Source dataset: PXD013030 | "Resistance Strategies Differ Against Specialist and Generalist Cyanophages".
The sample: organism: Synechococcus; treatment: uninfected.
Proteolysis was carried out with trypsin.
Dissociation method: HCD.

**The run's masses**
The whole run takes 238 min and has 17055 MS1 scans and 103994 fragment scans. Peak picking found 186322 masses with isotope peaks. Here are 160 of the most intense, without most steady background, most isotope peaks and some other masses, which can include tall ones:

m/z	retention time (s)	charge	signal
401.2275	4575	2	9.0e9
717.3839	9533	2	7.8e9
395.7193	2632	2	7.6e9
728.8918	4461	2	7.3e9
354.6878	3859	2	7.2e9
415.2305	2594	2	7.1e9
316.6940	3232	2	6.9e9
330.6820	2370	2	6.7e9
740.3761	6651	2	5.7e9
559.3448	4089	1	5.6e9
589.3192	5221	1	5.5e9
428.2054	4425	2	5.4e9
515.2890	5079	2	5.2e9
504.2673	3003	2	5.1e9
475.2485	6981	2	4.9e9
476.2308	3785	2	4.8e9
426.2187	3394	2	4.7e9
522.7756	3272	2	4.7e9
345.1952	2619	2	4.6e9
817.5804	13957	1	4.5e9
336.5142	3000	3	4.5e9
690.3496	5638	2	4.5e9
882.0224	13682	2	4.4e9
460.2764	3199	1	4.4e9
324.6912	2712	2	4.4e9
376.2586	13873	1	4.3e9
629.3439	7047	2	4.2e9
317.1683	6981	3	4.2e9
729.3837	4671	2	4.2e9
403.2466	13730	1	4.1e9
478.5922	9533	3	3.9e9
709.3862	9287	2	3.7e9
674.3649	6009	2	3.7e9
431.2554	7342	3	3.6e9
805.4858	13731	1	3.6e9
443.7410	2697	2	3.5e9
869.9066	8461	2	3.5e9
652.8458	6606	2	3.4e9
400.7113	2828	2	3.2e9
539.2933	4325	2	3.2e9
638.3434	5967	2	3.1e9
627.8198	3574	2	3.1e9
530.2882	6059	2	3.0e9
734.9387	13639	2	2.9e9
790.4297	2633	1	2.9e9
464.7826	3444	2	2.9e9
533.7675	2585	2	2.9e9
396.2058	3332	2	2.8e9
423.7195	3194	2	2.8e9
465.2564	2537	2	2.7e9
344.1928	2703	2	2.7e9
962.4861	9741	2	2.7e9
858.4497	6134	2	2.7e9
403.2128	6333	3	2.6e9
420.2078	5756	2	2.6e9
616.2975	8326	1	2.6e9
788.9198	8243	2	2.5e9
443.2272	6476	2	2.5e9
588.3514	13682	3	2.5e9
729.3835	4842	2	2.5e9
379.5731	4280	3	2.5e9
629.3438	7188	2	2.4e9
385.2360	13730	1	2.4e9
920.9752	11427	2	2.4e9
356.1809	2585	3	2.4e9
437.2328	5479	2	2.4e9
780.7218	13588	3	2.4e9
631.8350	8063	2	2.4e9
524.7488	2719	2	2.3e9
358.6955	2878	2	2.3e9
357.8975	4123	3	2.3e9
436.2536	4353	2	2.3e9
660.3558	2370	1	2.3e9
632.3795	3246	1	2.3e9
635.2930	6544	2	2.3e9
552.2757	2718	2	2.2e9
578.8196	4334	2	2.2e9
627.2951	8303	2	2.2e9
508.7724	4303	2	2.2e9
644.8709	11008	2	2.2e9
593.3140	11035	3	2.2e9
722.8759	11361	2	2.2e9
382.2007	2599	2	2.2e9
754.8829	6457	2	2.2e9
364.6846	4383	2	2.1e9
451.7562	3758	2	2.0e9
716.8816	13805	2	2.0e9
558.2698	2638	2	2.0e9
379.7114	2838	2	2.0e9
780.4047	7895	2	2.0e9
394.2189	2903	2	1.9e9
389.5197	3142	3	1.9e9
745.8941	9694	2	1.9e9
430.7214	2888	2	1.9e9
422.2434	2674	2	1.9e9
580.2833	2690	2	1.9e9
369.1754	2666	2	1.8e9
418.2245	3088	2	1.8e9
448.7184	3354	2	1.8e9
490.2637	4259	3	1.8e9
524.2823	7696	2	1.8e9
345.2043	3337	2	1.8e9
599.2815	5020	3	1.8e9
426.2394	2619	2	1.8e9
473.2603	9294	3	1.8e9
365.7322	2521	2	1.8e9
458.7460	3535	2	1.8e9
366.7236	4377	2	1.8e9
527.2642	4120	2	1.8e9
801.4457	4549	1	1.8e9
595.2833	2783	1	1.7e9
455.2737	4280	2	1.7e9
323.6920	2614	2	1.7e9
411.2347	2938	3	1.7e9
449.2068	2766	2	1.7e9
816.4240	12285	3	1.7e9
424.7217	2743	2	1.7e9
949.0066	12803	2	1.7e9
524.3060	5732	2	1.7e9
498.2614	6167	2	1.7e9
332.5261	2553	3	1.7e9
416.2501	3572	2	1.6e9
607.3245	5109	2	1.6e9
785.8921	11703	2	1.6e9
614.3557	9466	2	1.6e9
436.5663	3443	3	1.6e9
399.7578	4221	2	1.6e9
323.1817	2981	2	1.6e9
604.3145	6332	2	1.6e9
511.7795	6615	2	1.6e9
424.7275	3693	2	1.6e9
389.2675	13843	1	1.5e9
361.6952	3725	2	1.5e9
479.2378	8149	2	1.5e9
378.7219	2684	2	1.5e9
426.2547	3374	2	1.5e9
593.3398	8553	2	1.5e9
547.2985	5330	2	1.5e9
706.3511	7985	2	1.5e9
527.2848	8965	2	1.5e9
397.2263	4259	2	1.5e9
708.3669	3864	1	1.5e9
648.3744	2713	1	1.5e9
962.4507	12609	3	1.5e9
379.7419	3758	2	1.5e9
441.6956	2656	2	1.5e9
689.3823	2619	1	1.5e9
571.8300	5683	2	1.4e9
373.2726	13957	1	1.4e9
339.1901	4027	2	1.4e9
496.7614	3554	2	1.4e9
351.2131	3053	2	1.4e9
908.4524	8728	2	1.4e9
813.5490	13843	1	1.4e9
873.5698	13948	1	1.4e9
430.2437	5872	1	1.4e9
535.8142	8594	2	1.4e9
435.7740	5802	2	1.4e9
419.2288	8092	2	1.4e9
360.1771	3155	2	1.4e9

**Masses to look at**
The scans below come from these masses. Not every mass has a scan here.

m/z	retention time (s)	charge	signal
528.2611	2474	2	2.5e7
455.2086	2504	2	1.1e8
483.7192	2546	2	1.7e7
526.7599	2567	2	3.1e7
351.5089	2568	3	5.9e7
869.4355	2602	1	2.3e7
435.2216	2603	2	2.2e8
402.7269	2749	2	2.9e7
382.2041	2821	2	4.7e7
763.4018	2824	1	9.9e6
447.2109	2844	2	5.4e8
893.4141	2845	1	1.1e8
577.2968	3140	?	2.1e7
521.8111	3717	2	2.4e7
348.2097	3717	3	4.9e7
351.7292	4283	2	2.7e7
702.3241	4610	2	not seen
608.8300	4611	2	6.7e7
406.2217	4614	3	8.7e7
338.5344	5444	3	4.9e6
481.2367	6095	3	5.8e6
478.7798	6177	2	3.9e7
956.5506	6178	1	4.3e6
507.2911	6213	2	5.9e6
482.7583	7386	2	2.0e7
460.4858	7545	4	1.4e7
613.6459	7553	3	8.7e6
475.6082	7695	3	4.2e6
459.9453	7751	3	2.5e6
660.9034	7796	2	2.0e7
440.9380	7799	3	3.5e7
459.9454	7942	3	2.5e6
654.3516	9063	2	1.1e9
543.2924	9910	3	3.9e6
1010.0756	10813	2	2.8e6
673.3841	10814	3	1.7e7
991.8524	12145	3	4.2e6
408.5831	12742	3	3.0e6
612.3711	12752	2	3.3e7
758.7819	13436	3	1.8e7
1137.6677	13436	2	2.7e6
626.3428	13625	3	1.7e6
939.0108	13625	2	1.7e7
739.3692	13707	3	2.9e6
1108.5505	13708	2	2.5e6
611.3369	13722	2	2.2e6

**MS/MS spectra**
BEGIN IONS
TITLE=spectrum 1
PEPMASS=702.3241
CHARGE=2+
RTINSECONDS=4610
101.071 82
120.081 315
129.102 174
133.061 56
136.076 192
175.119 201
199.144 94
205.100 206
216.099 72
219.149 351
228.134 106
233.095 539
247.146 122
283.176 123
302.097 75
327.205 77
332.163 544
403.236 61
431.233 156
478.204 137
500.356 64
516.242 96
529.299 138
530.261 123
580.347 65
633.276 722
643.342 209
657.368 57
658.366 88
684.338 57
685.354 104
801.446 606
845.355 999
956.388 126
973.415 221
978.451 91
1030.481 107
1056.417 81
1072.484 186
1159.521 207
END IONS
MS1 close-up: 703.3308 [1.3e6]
Candidates, best first:
1) TMVVQPDPSGGC(cam)R (99%)
Explained peaks: 101.071 immonium Q | 175.119 y1 | 199.144 internal VV | 205.100 a2 | 228.134 internal VQ | 233.095 b2 | 327.205 internal VVQ | 332.163 b3 | 403.236 a4 | 431.233 b4 | 478.204 y9-H2O^2+ | 633.276 y6 | 845.355 y8 | 956.388 y9-NH3 | 973.415 y9 | 1072.484 y10

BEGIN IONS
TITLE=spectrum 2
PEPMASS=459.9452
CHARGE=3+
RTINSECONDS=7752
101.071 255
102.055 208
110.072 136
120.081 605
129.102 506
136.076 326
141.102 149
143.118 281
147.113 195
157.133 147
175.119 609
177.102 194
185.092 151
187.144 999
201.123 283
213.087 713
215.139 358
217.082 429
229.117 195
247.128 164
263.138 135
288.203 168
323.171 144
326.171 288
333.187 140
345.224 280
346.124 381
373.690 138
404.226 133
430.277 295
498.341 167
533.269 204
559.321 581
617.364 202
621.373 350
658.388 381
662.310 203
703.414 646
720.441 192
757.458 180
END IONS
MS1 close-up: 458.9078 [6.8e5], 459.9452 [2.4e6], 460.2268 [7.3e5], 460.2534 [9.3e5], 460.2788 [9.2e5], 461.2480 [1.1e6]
Candidates, best first: unknown

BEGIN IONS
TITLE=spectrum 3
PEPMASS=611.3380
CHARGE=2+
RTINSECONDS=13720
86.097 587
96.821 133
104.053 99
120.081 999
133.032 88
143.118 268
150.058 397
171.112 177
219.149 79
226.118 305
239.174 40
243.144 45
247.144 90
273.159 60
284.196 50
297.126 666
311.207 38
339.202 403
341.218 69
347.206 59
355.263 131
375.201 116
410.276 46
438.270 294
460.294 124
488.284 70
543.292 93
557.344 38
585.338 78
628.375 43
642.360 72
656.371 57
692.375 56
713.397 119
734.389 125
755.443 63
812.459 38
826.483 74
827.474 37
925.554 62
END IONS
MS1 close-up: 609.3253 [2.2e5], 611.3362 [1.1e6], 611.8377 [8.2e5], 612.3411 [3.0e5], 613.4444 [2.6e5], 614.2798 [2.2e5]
Candidates, best first:
1) GILGFPQIVFM (99%)
Explained peaks: 86.097 immonium L/I | 104.053 immonium M | 120.081 immonium F | 143.118 a2 | 150.058 y1 | 171.112 b2 | 219.149 internal VF-CO | 226.118 internal PQ | 247.144 internal VF | 284.196 b3 | 297.126 y2 | 339.202 internal PQI | 341.218 b4 | 438.270 internal PQIV | 460.294 a5 | 488.284 b5 | 557.344 a6 | 585.338 b6 | 713.397 b7 | 734.389 y6 | 826.483 b8 | 925.554 b9

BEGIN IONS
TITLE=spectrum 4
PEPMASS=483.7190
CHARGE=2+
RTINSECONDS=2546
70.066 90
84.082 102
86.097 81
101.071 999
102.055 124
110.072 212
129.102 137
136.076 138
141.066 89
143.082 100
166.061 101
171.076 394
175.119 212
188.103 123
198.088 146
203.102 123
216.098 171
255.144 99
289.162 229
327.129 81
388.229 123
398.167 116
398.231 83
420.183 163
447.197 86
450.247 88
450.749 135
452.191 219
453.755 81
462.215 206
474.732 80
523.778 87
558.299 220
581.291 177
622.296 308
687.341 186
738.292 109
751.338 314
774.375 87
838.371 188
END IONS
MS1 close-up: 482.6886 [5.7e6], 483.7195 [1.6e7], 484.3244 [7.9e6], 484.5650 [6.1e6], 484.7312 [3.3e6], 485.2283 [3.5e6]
Candidates, best first:
1) (cam)-ASESM(ox)VGGR (85%)
2) other (15%)
Explained peaks: 101.071 a1 | 102.055 immonium E | 175.119 y1 | 188.103 a2 | 198.088 b2-H2O | 216.098 b2 | 289.162 y3 | 327.129 b3-H2O | 388.229 y4 | 558.299 y6-CH4SO | 622.296 y6 | 687.341 y7-CH4SO | 751.338 y7 | 774.375 y8-CH4SO | 838.371 y8

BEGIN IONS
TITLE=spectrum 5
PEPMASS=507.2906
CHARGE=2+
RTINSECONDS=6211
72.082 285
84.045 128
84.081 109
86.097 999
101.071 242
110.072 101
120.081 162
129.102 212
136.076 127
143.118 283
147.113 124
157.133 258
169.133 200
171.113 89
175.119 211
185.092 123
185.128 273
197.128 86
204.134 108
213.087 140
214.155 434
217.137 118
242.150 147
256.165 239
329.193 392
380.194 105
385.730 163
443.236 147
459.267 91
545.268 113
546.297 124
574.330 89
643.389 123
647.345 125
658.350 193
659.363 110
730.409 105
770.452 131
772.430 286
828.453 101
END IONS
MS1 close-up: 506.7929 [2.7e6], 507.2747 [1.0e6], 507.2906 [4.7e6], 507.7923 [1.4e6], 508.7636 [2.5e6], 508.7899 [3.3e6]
Candidates, best first:
1) (cam)-ALEALAAAAR (35%)
2) ALAVLTDPGR via the M+1 peak (5%)
3) other (60%)
The evidence is split between these peptides.
Explained peaks for the first candidate: 84.045 immonium E-H2O | 86.097 immonium L/I | 101.071 a1 | 175.119 y1 | 214.155 a2 | 242.150 b2 | 256.165 internal ALA | 459.267 y5 | 643.389 y7 | 772.430 y8

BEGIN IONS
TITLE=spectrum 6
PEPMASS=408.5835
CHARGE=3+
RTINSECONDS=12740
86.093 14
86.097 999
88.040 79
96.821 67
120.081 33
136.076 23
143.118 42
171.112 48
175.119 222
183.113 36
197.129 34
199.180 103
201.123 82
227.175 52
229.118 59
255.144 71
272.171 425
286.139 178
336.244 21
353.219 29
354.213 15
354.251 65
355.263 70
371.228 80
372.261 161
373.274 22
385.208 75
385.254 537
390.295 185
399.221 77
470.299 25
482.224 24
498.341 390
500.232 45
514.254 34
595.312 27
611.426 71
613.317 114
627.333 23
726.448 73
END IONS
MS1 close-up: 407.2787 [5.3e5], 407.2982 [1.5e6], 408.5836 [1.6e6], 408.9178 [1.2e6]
Candidates, best first:
1) LDGLVDLIIPR (99%)
Explained peaks: 86.097 immonium L/I | 88.040 immonium D | 143.118 internal GL-CO | 171.112 internal GL | 175.119 y1 | 199.180 internal LI-CO | 201.123 a2 | 227.175 internal LI | 229.118 b2 | 255.144 y2-NH3 | 272.171 y2 | 286.139 b3 | 371.228 a4 | 385.208 internal DGLV | 385.254 y3 | 399.221 b4 | 498.341 y4 | 595.312 b6-H2O | 611.426 y5 | 613.317 b6 | 726.448 y6

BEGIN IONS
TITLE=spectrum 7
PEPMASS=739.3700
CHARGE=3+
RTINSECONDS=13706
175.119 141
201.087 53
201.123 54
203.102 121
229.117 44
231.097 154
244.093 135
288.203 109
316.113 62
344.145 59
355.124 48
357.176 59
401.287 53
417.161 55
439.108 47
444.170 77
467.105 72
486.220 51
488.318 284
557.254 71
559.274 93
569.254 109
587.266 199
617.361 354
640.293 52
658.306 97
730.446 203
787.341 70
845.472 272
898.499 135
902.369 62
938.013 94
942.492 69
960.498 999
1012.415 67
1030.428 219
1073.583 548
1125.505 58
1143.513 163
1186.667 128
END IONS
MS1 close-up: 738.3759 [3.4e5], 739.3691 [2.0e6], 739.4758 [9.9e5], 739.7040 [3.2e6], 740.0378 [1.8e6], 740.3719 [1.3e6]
Candidates, best first:
1) TEADGIAEDQLIDDLESLLR (99%)
Explained peaks: 175.119 y1 | 201.087 internal EA | 201.123 internal SL | 203.102 a2 | 229.117 internal ID | 231.097 b2 | 244.093 internal DQ | 288.203 y2 | 316.113 internal EAD | 344.145 internal IDD | 357.176 internal DQL | 401.287 y3 | 417.161 b4 | 444.170 internal AEDQ | 486.220 internal EDQL | 488.318 y4 | 559.274 a6 | 569.254 b6-H2O | 587.266 b6 | 617.361 y5 | 640.293 b7-H2O | 658.306 b7 | 730.446 y6 | 787.341 b8 | 845.472 y7 | 902.369 b9 | 942.492 y8-H2O | 960.498 y8 | 1012.415 b10-H2O | 1030.428 b10 | 1073.583 y9 | 1125.505 b11-H2O | 1143.513 b11 | 1186.667 y10

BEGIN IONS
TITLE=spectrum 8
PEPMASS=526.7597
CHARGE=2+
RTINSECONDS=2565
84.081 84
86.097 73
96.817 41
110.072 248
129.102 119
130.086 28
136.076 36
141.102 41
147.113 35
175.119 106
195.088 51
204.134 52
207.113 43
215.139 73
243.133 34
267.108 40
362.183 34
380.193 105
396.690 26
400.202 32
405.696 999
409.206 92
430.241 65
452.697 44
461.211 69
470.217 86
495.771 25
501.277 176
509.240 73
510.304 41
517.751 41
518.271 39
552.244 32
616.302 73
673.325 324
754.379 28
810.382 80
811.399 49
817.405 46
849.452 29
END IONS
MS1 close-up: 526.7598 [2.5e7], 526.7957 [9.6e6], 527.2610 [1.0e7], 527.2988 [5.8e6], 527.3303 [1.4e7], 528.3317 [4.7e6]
Candidates, best first:
1) LEHGDAPASR (99%)
Explained peaks: 86.097 immonium L/I | 110.072 immonium H | 175.119 y1 | 195.088 internal HG | 215.139 a2 | 243.133 b2 | 267.108 internal EH | 362.183 b3-H2O | 380.193 b3 | 396.690 y8-H2O^2+ | 405.696 y8^2+ | 430.241 y4 | 461.211 y9-H2O^2+ | 470.217 y9^2+ | 501.277 y5 | 517.751 precursor-H2O^2+ | 552.244 b5 | 616.302 y6 | 673.325 y7 | 810.382 y8

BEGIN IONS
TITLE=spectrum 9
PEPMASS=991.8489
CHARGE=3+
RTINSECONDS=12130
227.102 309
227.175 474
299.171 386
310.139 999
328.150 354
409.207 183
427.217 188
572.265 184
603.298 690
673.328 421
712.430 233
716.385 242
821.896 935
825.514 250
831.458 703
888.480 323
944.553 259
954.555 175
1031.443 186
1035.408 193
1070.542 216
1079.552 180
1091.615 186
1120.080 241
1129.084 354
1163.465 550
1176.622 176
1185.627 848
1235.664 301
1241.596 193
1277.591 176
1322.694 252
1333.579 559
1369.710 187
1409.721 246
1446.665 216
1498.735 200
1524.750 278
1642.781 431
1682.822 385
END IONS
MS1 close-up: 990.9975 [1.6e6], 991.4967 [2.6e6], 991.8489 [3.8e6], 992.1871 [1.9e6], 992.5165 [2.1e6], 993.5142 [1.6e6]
Candidates, best first:
1) ILEKEVIEGDDLKQM(ox)LEASVLPETVSA via the M+1 peak (90%)
Explained peaks: 227.175 b2 | 310.139 internal PET-H2O | 328.150 internal PET | 427.217 internal PETV | 603.298 y6 | 712.430 b6 | 716.385 y7 | 825.514 b7 | 954.555 b8 | 1070.542 b19-H2O^2+ | 1079.552 b19^2+ | 1120.080 b20-H2O^2+ | 1129.084 b20^2+ | 1176.622 b21-H2O^2+ | 1185.627 b21^2+

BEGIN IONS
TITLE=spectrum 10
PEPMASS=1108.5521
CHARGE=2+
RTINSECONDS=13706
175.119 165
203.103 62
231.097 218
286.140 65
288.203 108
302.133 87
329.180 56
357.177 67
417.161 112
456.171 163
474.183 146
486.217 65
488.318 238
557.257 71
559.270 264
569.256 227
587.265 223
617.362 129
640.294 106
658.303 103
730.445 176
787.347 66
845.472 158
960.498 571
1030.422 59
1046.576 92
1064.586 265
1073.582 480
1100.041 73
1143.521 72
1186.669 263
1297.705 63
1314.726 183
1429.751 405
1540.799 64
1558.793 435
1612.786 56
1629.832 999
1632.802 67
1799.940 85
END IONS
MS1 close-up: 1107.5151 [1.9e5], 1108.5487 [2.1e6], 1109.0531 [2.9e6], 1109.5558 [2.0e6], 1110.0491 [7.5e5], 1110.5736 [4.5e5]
The same neutral mass as scan 7, in a different charge state and at about the same time. Recurring here: scan 7's y2, y4, y5, y6, y7, y8, y9 and y10.
Candidates, best first:
1) TEADGIAEDQLIDDLESLLR (99%)
Explained peaks: 175.119 y1 | 203.103 a2 | 231.097 b2 | 286.140 internal DGI | 288.203 y2 | 302.133 b3 | 357.177 internal DQL | 417.161 b4 | 456.171 b5-H2O | 474.183 b5 | 486.217 internal EDQL | 488.318 y4 | 559.270 a6 | 569.256 b6-H2O | 587.265 b6 | 617.362 y5 | 640.294 b7-H2O | 658.303 b7 | 730.445 y6 | 787.347 b8 | 845.472 y7 | 960.498 y8 | 1030.422 b10 | 1073.582 y9 | 1100.041 precursor-NH3^2+ | 1143.521 b11 | 1186.669 y10 | 1297.705 y11-NH3 | 1314.726 y11 | 1429.751 y12 | 1558.793 y13 | 1629.832 y14 | 1799.940 y16

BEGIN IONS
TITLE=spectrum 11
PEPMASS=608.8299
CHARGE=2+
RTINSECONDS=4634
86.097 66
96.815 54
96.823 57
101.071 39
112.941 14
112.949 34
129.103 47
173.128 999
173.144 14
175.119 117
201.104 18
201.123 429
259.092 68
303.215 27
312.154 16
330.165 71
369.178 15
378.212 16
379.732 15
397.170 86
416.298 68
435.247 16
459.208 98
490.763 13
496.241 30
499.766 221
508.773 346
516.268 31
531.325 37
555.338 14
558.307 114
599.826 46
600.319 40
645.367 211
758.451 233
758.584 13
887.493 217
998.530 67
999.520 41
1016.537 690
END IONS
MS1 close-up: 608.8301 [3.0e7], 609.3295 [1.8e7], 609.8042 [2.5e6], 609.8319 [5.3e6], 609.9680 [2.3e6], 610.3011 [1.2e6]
Candidates, best first:
1) TVEEINDLKR (99%)
Explained peaks: 86.097 immonium L/I | 173.128 a2 | 175.119 y1 | 201.123 b2 | 259.092 internal EE | 303.215 y2 | 312.154 b3-H2O | 330.165 b3 | 379.732 y6^2+ | 416.298 y3 | 435.247 y7-H2O^2+ | 459.208 b4 | 499.766 y8-H2O^2+ | 508.773 y8^2+ | 531.325 y4 | 558.307 y9^2+ | 599.826 precursor-H2O^2+ | 600.319 precursor-NH3^2+ | 645.367 y5 | 758.451 y6 | 887.493 y7 | 998.530 y8-H2O | 1016.537 y8

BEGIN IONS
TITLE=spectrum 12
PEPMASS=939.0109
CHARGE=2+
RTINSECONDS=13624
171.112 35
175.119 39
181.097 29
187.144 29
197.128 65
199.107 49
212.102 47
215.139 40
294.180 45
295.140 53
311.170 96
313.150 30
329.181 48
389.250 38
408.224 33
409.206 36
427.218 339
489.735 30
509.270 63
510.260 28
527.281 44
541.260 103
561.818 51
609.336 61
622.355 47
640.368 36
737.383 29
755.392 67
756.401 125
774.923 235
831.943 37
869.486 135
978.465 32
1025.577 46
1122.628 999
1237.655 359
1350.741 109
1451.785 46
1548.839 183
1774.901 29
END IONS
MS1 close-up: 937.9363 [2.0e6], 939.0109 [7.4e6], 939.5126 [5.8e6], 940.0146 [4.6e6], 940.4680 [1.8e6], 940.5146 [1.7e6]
Candidates, best first:
1) ITNPTLDPGVIFGYLTR (99%)
Explained peaks: 171.112 internal PT-CO | 175.119 y1 | 181.097 internal PT-H2O | 187.144 a2 | 197.128 b2-H2O | 199.107 internal PT | 212.102 internal NP | 215.139 b2 | 295.140 internal TNP-H2O | 311.170 b3-H2O | 313.150 internal TNP | 329.181 b3 | 389.250 y3 | 408.224 b4-H2O | 409.206 b4-NH3 | 427.218 internal PTLD | 509.270 b5-H2O | 510.260 b5-NH3 | 527.281 b5 | 561.818 y10^2+ | 609.336 y5 | 622.355 b6-H2O | 640.368 b6 | 737.383 b7-H2O | 755.392 b7 | 756.401 y6 | 774.923 y14^2+ | 831.943 y15^2+ | 869.486 y7 | 1025.577 y9 | 1122.628 y10 | 1237.655 y11 | 1350.741 y12 | 1451.785 y13 | 1548.839 y14

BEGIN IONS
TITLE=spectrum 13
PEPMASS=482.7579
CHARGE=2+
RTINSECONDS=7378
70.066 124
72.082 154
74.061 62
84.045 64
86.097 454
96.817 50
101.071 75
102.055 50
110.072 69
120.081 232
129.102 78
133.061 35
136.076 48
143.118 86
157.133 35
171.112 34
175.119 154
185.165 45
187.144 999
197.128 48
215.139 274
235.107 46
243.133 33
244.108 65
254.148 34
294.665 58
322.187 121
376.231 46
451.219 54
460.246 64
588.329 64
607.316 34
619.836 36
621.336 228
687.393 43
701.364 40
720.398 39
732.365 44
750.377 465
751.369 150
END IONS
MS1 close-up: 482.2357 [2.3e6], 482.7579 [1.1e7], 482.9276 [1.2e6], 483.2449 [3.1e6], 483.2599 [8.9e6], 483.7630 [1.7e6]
Candidates, best first:
1) TLEGIEFR (98%)
Explained peaks: 74.061 a1 | 84.045 immonium E-H2O | 86.097 immonium L/I | 102.055 immonium E | 120.081 immonium F | 143.118 internal GI-CO | 171.112 internal GI | 175.119 y1 | 187.144 a2 | 197.128 b2-H2O | 215.139 b2 | 243.133 internal LE | 322.187 y2 | 621.336 y5 | 732.365 y6-H2O | 750.377 y6

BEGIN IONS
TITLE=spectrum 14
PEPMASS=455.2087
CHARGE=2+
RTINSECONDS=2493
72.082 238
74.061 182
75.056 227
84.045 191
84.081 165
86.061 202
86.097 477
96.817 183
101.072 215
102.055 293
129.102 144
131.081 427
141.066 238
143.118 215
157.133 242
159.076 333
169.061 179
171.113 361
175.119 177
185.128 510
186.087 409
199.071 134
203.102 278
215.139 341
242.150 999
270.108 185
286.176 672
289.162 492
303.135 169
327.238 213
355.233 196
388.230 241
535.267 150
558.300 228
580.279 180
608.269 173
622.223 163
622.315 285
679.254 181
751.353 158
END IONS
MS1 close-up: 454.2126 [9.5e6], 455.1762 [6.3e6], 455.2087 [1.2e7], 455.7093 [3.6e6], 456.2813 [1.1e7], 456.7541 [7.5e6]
Compared with scan 4, this peptide measures about 57.02 Da lighter. Shared peaks include that scan's y1, y3 and y4. Shifted by that mass: that scan's b2 to 159.076.
Candidates, best first:
1) ASESM(ox)VGGR (99%)
Explained peaks: 72.082 immonium V | 84.045 immonium E-H2O | 102.055 immonium E | 131.081 a2 | 141.066 b2-H2O | 159.076 b2 | 175.119 y1 | 270.108 b3-H2O | 289.162 y3 | 388.230 y4 | 535.267 y5 | 558.300 y6-CH4SO

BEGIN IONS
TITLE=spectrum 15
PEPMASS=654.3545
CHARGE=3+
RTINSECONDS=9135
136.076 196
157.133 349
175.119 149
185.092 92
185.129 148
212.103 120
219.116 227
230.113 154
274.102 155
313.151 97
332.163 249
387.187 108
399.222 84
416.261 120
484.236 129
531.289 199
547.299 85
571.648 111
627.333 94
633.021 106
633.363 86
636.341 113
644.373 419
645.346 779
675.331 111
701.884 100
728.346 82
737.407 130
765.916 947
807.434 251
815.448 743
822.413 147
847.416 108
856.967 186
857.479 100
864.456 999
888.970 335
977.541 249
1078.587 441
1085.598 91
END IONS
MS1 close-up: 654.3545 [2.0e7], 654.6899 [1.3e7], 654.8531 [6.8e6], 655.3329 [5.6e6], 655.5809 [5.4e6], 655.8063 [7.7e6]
Candidates, best first:
1) ALM(ox)VGADVYRPAAIEQLK (90%)
Explained peaks: 136.076 immonium Y | 157.133 a2 | 185.129 b2 | 332.163 b3 | 633.021 precursor-CH4SO^3+ | 644.373 y11^2+ | 701.884 y12^2+ | 737.407 y13^2+ | 765.916 y14^2+ | 815.448 y15^2+ | 856.967 y16-CH4SO^2+ | 888.970 y16^2+
Probably co-isolated: QTTLGYIDQLR, charge 2, m/z 654.35; its peaks: 175.119 y1 | 230.113 b2 | 416.261 y3 | 531.289 y4 | 807.434 y6 | 864.456 y7 | 977.541 y8 | 1078.587 y9

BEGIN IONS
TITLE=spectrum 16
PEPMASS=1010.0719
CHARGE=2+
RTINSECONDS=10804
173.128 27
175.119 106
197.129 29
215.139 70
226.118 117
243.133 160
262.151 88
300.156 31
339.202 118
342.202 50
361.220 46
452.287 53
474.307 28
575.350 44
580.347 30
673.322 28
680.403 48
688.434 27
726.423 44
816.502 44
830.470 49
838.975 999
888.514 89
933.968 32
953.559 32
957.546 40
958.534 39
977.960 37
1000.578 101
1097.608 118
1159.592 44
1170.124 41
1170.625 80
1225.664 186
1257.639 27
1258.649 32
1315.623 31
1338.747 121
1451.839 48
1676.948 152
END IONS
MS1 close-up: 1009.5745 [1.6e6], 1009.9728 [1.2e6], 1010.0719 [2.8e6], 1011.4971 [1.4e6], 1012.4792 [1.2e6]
Candidates, best first:
1) ELVPQLIQSGHQLTLVSR via the M+1 peak (99%)
Explained peaks: 175.119 y1 | 197.129 internal VP | 215.139 a2 | 226.118 internal PQ | 243.133 b2 | 262.151 y2 | 339.202 internal PQL | 342.202 b3 | 361.220 y3 | 452.287 internal PQLI | 474.307 y4 | 575.350 y5 | 580.347 internal PQLIQ | 680.403 b6 | 688.434 y6 | 726.423 y13^2+ | 816.502 y7 | 830.470 y15-NH3^2+ | 838.975 y15^2+ | 888.514 y16^2+ | 953.559 y8 | 1000.578 precursor-H2O^2+ | 1097.608 y10 | 1225.664 y11 | 1338.747 y12 | 1451.839 y13 | 1676.948 y15

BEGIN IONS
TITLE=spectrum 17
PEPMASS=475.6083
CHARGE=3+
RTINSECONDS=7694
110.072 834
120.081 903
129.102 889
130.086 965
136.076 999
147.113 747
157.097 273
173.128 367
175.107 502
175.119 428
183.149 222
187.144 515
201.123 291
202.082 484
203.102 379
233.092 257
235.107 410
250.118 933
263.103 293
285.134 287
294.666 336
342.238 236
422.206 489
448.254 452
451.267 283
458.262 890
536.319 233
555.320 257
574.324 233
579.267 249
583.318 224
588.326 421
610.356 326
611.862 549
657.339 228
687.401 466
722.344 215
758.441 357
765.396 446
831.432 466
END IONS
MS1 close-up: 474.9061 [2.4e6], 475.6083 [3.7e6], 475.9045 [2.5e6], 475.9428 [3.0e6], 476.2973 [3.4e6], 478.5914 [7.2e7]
Candidates, best first:
1) TTLTLHAIAEVQK (99%)
Explained peaks: 110.072 immonium H | 129.102 y1-H2O | 130.086 y1-NH3 | 147.113 y1 | 175.107 a2 | 203.102 b2 | 448.254 y8^2+ | 555.320 y10^2+ | 574.324 y5 | 611.862 y11^2+ | 687.401 y6 | 758.441 y7

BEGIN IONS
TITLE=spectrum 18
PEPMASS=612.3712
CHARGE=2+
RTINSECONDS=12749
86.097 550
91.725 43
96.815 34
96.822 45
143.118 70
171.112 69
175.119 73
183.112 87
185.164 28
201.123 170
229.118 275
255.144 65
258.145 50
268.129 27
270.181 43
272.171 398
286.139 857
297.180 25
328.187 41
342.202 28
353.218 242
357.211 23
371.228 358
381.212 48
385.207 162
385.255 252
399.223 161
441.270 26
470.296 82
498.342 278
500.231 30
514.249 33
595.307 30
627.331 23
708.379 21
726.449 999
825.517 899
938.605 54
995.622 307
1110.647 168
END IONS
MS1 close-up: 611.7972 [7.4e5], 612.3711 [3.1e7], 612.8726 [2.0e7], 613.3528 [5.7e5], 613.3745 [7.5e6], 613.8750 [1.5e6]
The same neutral mass as scan 6, in a different charge state and at about the same time. Shared peaks include that scan's b2, b3, b4, y1, y2, y3, y4 and y6.
Candidates, best first:
1) LDGLVDLIIPR (99%)
Explained peaks: 86.097 immonium L/I | 143.118 internal GL-CO | 171.112 internal GL | 175.119 y1 | 201.123 a2 | 229.118 b2 | 255.144 y2-NH3 | 258.145 a3 | 268.129 b3-H2O | 270.181 internal GLV | 272.171 y2 | 286.139 b3 | 328.187 internal LVD | 342.202 internal DLI | 371.228 a4 | 381.212 b4-H2O | 385.207 internal DGLV | 385.255 y3 | 399.223 b4 | 441.270 internal LVDL | 498.342 y4 | 595.307 b6-H2O | 726.449 y6 | 825.517 y7 | 938.605 y8 | 995.622 y9 | 1110.647 y10

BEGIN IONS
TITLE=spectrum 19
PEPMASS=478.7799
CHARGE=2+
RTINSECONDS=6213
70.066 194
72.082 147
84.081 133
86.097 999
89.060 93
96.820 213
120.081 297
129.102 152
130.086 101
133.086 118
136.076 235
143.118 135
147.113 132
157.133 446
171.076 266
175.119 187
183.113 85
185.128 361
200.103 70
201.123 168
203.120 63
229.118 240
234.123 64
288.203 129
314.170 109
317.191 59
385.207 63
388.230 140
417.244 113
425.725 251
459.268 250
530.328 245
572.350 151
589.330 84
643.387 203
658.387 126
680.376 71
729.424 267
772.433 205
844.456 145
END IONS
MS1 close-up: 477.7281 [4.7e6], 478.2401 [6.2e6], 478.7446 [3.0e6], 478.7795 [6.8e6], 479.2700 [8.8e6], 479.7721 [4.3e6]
Candidates, best first:
1) ALEALAAAAR (99%)
Explained peaks: 86.097 immonium L/I | 157.133 a2 | 175.119 y1 | 185.128 b2 | 314.170 b3 | 317.191 y3 | 385.207 b4 | 388.230 y4 | 459.268 y5 | 572.350 y6 | 643.387 y7 | 772.433 y8

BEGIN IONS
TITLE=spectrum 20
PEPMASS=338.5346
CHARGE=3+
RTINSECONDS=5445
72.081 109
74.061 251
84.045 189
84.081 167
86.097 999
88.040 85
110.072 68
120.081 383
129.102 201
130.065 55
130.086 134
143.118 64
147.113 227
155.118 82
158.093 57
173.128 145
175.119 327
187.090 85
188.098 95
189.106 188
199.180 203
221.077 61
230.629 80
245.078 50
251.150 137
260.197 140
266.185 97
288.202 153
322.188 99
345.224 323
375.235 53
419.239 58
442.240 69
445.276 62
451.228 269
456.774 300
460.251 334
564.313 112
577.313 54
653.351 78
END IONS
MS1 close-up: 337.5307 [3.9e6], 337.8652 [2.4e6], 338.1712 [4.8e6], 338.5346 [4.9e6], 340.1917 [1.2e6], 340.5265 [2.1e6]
Candidates, best first:
1) TGRPWGVLK (99%)
Explained peaks: 72.081 immonium V | 74.061 y1^2+ | 84.081 immonium K-NH3 | 86.097 immonium L/I | 129.102 y1-H2O | 130.086 y1-NH3 | 147.113 y1 | 158.093 b3^2+ | 260.197 y2 | 456.774 y8^2+

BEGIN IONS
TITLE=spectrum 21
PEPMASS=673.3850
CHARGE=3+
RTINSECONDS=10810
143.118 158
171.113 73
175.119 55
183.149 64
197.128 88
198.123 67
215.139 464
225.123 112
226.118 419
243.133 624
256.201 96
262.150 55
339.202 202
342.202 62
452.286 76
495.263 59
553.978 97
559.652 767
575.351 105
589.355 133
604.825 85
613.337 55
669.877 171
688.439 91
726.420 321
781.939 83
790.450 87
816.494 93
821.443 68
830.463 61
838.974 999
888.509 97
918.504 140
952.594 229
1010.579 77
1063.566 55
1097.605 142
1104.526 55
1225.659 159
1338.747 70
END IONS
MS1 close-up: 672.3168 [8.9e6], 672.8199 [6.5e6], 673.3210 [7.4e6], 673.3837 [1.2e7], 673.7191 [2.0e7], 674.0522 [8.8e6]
Candidates, best first:
1) ELVPQLIQSGHQLTLVSR (99%)
Explained peaks: 175.119 y1 | 197.128 internal VP | 198.123 internal PQ-CO | 215.139 a2 | 225.123 b2-H2O | 226.118 internal PQ | 243.133 b2 | 262.150 y2 | 339.202 internal PQL | 342.202 b3 | 452.286 internal PQLI | 559.652 y15^3+ | 575.351 y5 | 604.825 y11-NH3^2+ | 613.337 y11^2+ | 669.877 y12^2+ | 688.439 y6 | 726.420 y13^2+ | 781.939 y14-NH3^2+ | 790.450 y14^2+ | 816.494 y7 | 830.463 y15-NH3^2+ | 838.974 y15^2+ | 888.509 y16^2+ | 1010.579 y9 | 1097.605 y10 | 1225.659 y11 | 1338.747 y12

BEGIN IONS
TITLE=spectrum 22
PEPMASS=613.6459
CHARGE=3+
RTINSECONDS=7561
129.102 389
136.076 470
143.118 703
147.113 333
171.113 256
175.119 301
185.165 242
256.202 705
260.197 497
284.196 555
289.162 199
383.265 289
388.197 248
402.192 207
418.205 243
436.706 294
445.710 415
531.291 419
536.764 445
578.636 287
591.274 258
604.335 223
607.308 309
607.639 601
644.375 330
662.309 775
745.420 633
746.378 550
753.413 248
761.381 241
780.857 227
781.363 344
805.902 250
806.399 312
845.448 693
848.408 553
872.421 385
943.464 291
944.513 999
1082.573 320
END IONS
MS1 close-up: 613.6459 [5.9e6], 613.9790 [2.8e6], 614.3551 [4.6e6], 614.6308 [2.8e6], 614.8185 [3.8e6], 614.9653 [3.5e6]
Candidates, best first:
1) QVHDRPDQTWSLDLK via the M+1 peak (75%)
2) other (25%)
Explained peaks: 129.102 y1-H2O | 147.113 y1 | 260.197 y2 | 607.308 precursor-H2O^3+ | 607.639 precursor-NH3^3+ | 780.857 b13-H2O^2+ | 781.363 b13-NH3^2+ | 805.902 y13^2+ | 806.399 y13^2+ isotope | 845.448 y7-NH3 | 848.408 b7

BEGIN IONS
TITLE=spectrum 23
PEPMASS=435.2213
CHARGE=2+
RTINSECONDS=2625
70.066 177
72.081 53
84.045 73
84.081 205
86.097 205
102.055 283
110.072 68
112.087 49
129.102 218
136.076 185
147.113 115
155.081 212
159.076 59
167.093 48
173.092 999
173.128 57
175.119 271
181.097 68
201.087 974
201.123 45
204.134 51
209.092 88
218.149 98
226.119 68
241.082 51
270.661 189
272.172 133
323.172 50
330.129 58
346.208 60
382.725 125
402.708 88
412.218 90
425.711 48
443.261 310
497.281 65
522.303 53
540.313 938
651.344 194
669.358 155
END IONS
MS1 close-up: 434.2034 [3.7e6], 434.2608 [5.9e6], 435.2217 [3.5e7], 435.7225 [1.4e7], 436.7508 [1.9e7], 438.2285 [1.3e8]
Candidates, best first:
1) AEEPPQAK (99%)
Explained peaks: 70.066 immonium P | 84.045 immonium E-H2O | 84.081 immonium K-NH3 | 102.055 immonium E | 129.102 y1-H2O | 147.113 y1 | 173.092 a2 | 201.087 b2 | 201.123 y2-NH3 | 218.149 y2 | 226.119 internal PQ | 270.661 y5^2+ | 323.172 internal PPQ | 330.129 b3 | 346.208 y3 | 443.261 y4 | 540.313 y5 | 651.344 y6-H2O | 669.358 y6

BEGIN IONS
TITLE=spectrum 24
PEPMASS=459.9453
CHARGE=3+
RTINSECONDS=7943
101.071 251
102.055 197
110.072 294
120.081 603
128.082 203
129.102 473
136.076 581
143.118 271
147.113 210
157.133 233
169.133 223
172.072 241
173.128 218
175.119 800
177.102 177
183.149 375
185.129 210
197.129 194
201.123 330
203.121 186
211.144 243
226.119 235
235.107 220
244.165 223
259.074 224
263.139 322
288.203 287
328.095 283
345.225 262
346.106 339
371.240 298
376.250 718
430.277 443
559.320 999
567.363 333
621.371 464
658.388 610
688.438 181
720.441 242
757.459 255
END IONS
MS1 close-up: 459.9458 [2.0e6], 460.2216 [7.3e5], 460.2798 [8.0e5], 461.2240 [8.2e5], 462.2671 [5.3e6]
Candidates, best first: unassigned

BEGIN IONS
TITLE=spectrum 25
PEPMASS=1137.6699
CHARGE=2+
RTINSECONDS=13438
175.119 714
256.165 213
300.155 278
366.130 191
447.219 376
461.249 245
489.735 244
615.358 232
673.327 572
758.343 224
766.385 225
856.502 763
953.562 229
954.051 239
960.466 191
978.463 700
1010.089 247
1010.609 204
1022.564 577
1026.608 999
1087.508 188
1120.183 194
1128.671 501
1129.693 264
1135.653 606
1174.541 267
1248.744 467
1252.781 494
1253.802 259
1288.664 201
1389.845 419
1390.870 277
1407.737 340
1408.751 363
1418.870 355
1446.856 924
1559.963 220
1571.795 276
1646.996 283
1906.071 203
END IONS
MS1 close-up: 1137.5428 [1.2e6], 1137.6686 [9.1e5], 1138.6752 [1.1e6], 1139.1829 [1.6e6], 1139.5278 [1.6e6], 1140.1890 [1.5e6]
Candidates, best first:
1) AALLGTTSLGHIIGIGAIQGLAAR (99%)
Explained peaks: 175.119 y1 | 256.165 b3 | 615.358 y6 | 856.502 y9 | 953.562 y20^2+ | 1010.089 y21^2+ | 1022.564 b11 | 1026.608 y11 | 1128.671 precursor-H2O^2+ | 1135.653 b12 | 1248.744 b13 | 1252.781 y13 | 1389.845 y14 | 1446.856 y15 | 1559.963 y16 | 1646.996 y17 | 1906.071 y20

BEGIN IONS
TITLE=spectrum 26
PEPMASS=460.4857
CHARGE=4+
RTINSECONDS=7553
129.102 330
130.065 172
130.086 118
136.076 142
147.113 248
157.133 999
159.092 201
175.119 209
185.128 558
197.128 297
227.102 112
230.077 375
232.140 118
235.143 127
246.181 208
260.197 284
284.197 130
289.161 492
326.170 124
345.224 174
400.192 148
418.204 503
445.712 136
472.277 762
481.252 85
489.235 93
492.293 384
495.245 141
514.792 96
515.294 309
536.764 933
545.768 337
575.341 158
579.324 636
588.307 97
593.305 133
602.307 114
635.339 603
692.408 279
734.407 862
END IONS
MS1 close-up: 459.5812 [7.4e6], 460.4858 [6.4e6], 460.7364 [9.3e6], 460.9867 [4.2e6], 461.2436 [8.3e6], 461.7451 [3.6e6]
Candidates, best first:
1) QVHDRPDQTWSLDLK via the M+1 peak (60%)
2) other (40%)
Explained peaks: 129.102 y1-H2O | 130.086 y1-NH3 | 147.113 y1 | 159.092 immonium W | 260.197 y2 | 575.341 y5

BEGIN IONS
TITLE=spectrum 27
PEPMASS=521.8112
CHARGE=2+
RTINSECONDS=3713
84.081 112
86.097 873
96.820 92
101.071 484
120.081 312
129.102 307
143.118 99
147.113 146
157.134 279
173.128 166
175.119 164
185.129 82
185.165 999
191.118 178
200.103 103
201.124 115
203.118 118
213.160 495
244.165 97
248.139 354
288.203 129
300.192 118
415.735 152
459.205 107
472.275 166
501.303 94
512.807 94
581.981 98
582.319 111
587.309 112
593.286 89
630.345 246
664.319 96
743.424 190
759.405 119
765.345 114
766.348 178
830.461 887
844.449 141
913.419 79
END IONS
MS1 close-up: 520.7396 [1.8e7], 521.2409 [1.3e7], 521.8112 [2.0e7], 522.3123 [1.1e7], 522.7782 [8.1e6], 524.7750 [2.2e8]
Candidates, best first:
1) VLSIEEKPK (99%)
Explained peaks: 84.081 immonium K-NH3 | 86.097 immonium L/I | 129.102 y1-H2O | 147.113 y1 | 173.128 internal LS-CO | 185.165 a2 | 201.124 internal LS | 213.160 b2 | 244.165 y2 | 300.192 b3 | 415.735 y7^2+ | 459.205 internal SIEE | 472.275 y8^2+ | 501.303 y4 | 512.807 precursor-H2O^2+ | 630.345 y5 | 743.424 y6 | 830.461 y7

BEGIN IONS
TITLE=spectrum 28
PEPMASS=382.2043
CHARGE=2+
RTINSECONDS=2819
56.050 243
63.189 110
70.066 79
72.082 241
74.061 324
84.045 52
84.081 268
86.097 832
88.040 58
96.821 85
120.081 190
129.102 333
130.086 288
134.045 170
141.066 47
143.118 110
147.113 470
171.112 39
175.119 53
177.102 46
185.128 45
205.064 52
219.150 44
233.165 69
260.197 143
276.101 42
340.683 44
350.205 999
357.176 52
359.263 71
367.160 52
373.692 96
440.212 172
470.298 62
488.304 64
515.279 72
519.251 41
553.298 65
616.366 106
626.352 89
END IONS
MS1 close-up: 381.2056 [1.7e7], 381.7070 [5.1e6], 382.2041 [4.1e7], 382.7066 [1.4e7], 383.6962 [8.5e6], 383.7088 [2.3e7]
Candidates, best first:
1) M(ox)GAEVIK (99%)
Explained peaks: 72.082 immonium V | 84.045 immonium E-H2O | 84.081 immonium K-NH3 | 86.097 immonium L/I | 129.102 y1-H2O | 130.086 y1-NH3 | 141.066 b2-CH4SO | 147.113 y1 | 205.064 b2 | 260.197 y2 | 276.101 b3 | 350.205 precursor-CH4SO^2+ | 357.176 internal GAEV | 359.263 y3 | 373.692 precursor-NH3^2+ | 440.212 b5-CH4SO | 470.298 y4-H2O | 488.304 y4 | 553.298 b6-CH4SO | 616.366 y6

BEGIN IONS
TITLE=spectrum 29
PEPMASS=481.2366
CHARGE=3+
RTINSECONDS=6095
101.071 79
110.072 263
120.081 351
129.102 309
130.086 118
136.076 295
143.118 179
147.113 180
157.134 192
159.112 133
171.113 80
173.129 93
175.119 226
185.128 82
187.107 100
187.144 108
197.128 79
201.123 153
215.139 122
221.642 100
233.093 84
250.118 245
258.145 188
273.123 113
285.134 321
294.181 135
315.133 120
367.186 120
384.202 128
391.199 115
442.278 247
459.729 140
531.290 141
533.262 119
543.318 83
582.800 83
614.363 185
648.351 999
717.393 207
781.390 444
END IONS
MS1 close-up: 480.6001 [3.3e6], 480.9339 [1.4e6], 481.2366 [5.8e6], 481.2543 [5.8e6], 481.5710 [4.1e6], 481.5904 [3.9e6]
Candidates, best first:
1) NYVFHPYQM(ox)VK (99%)
Explained peaks: 101.071 immonium Q | 110.072 immonium H | 120.081 immonium F | 129.102 y1-H2O | 130.086 y1-NH3 | 136.076 immonium Y | 147.113 y1 | 250.118 a2 | 384.202 internal VFH | 391.199 y6^2+ | 459.729 y7^2+ | 533.262 y8^2+ | 582.800 y9^2+ | 717.393 y6-CH4SO | 781.390 y6

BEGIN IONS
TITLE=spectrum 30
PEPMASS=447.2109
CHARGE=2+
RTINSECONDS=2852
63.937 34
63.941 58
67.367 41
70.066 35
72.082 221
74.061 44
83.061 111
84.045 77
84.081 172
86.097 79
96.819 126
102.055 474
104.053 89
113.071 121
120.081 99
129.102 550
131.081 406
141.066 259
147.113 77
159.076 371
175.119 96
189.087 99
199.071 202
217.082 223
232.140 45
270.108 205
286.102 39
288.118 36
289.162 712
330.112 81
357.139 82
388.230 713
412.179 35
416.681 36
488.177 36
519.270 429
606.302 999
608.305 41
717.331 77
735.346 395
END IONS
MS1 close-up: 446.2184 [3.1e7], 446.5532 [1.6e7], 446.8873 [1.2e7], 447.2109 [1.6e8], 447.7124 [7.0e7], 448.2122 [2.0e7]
Against scan 14, the neutral mass is about 16.00 Da lighter. The peaks in common include scan 14's b2, y1, y3 and y4. Moved by the same mass: scan 14's y5 to 519.270.
Candidates, best first:
1) ASESMVGGR (99%)
Explained peaks: 72.082 immonium V | 84.045 immonium E-H2O | 102.055 immonium E | 104.053 immonium M | 131.081 a2 | 141.066 b2-H2O | 159.076 b2 | 175.119 y1 | 189.087 internal SE-CO | 199.071 internal SE-H2O | 217.082 internal SE | 232.140 y2 | 270.108 b3-H2O | 288.118 b3 | 289.162 y3 | 357.139 b4-H2O | 388.230 y4 | 488.177 b5-H2O | 519.270 y5 | 606.302 y6 | 717.331 y7-H2O | 735.346 y7

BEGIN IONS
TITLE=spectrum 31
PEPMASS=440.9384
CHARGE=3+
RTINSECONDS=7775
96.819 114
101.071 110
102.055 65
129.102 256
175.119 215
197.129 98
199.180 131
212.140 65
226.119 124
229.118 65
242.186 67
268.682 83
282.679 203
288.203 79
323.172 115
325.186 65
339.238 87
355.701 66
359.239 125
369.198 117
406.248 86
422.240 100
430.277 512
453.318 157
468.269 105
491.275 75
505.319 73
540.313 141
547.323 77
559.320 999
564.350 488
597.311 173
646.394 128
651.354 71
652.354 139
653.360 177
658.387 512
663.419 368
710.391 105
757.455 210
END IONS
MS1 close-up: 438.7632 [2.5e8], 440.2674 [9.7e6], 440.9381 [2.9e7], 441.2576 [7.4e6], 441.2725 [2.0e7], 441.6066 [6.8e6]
Candidates, best first:
1) KLPPQVVEAALR (99%)
Explained peaks: 101.071 immonium Q | 102.055 immonium E | 175.119 y1 | 226.119 internal PQ | 229.118 internal VE | 242.186 b2 | 282.679 b5^2+ | 288.203 y2 | 323.172 internal PPQ | 325.186 internal PQV | 339.238 b3 | 359.239 y3 | 422.240 internal PPQV | 430.277 y4 | 540.313 y10^2+ | 547.323 b5-NH3 | 559.320 y5 | 564.350 b5 | 646.394 b6-NH3 | 658.387 y6 | 663.419 b6 | 757.455 y7

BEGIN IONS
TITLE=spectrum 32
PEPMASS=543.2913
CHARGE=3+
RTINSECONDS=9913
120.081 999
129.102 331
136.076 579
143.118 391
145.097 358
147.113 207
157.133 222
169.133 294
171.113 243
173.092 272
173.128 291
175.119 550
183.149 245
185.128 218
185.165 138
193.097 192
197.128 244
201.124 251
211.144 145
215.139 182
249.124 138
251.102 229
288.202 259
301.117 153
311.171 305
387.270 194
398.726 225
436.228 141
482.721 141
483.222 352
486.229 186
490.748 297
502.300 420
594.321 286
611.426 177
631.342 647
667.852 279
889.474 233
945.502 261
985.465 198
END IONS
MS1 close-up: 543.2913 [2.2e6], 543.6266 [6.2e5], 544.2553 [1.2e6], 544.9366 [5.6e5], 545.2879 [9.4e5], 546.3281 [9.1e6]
Candidates, best first:
1) TAPVNLSGGSLEDVIR (90%)
Explained peaks: 145.097 a2 | 173.092 b2 | 175.119 y1 | 288.202 y2 | 311.171 internal PVN | 387.270 y3 | 436.228 y8-NH3^2+ | 502.300 y4 | 631.342 y5 | 945.502 y9

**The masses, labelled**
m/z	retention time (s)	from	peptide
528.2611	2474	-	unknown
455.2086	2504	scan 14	ASESM(ox)VGGR
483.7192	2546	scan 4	(cam)-ASESM(ox)VGGR
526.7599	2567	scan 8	LEHGDAPASR
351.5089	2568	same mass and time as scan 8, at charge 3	LEHGDAPASR
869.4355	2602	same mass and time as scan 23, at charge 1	AEEPPQAK
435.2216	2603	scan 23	AEEPPQAK
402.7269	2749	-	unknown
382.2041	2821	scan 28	M(ox)GAEVIK
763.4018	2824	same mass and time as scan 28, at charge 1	M(ox)GAEVIK
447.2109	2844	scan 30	ASESMVGGR
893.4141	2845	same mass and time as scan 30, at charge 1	ASESMVGGR
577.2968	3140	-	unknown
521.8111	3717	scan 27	VLSIEEKPK
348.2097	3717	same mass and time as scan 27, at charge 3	VLSIEEKPK
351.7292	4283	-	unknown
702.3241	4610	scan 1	TMVVQPDPSGGC(cam)R
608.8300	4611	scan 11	TVEEINDLKR
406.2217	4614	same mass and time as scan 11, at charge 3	TVEEINDLKR
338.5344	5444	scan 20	TGRPWGVLK
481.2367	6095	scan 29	NYVFHPYQM(ox)VK
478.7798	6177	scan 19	ALEALAAAAR
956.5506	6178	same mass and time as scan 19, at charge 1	ALEALAAAAR
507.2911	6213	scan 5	(cam)-ALEALAAAAR (only a guess)
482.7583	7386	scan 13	TLEGIEFR
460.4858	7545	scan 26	QVHDRPDQTWSLDLK via the M+1 peak (uncertain)
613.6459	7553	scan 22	QVHDRPDQTWSLDLK via the M+1 peak (uncertain)
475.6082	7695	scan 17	TTLTLHAIAEVQK
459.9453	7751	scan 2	unknown
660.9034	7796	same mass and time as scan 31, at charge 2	KLPPQVVEAALR
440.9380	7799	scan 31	KLPPQVVEAALR
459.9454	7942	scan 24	unknown
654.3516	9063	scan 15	ALM(ox)VGADVYRPAAIEQLK
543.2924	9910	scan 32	TAPVNLSGGSLEDVIR
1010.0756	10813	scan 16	ELVPQLIQSGHQLTLVSR via the M+1 peak
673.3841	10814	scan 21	ELVPQLIQSGHQLTLVSR
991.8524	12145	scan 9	ILEKEVIEGDDLKQM(ox)LEASVLPETVSA via the M+1 peak
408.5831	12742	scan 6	LDGLVDLIIPR
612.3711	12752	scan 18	LDGLVDLIIPR
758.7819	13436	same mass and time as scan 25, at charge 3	AALLGTTSLGHIIGIGAIQGLAAR
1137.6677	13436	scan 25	AALLGTTSLGHIIGIGAIQGLAAR
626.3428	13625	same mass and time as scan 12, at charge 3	ITNPTLDPGVIFGYLTR
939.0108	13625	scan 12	ITNPTLDPGVIFGYLTR
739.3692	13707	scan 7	TEADGIAEDQLIDDLESLLR
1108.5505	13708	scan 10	TEADGIAEDQLIDDLESLLR
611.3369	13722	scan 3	GILGFPQIVFM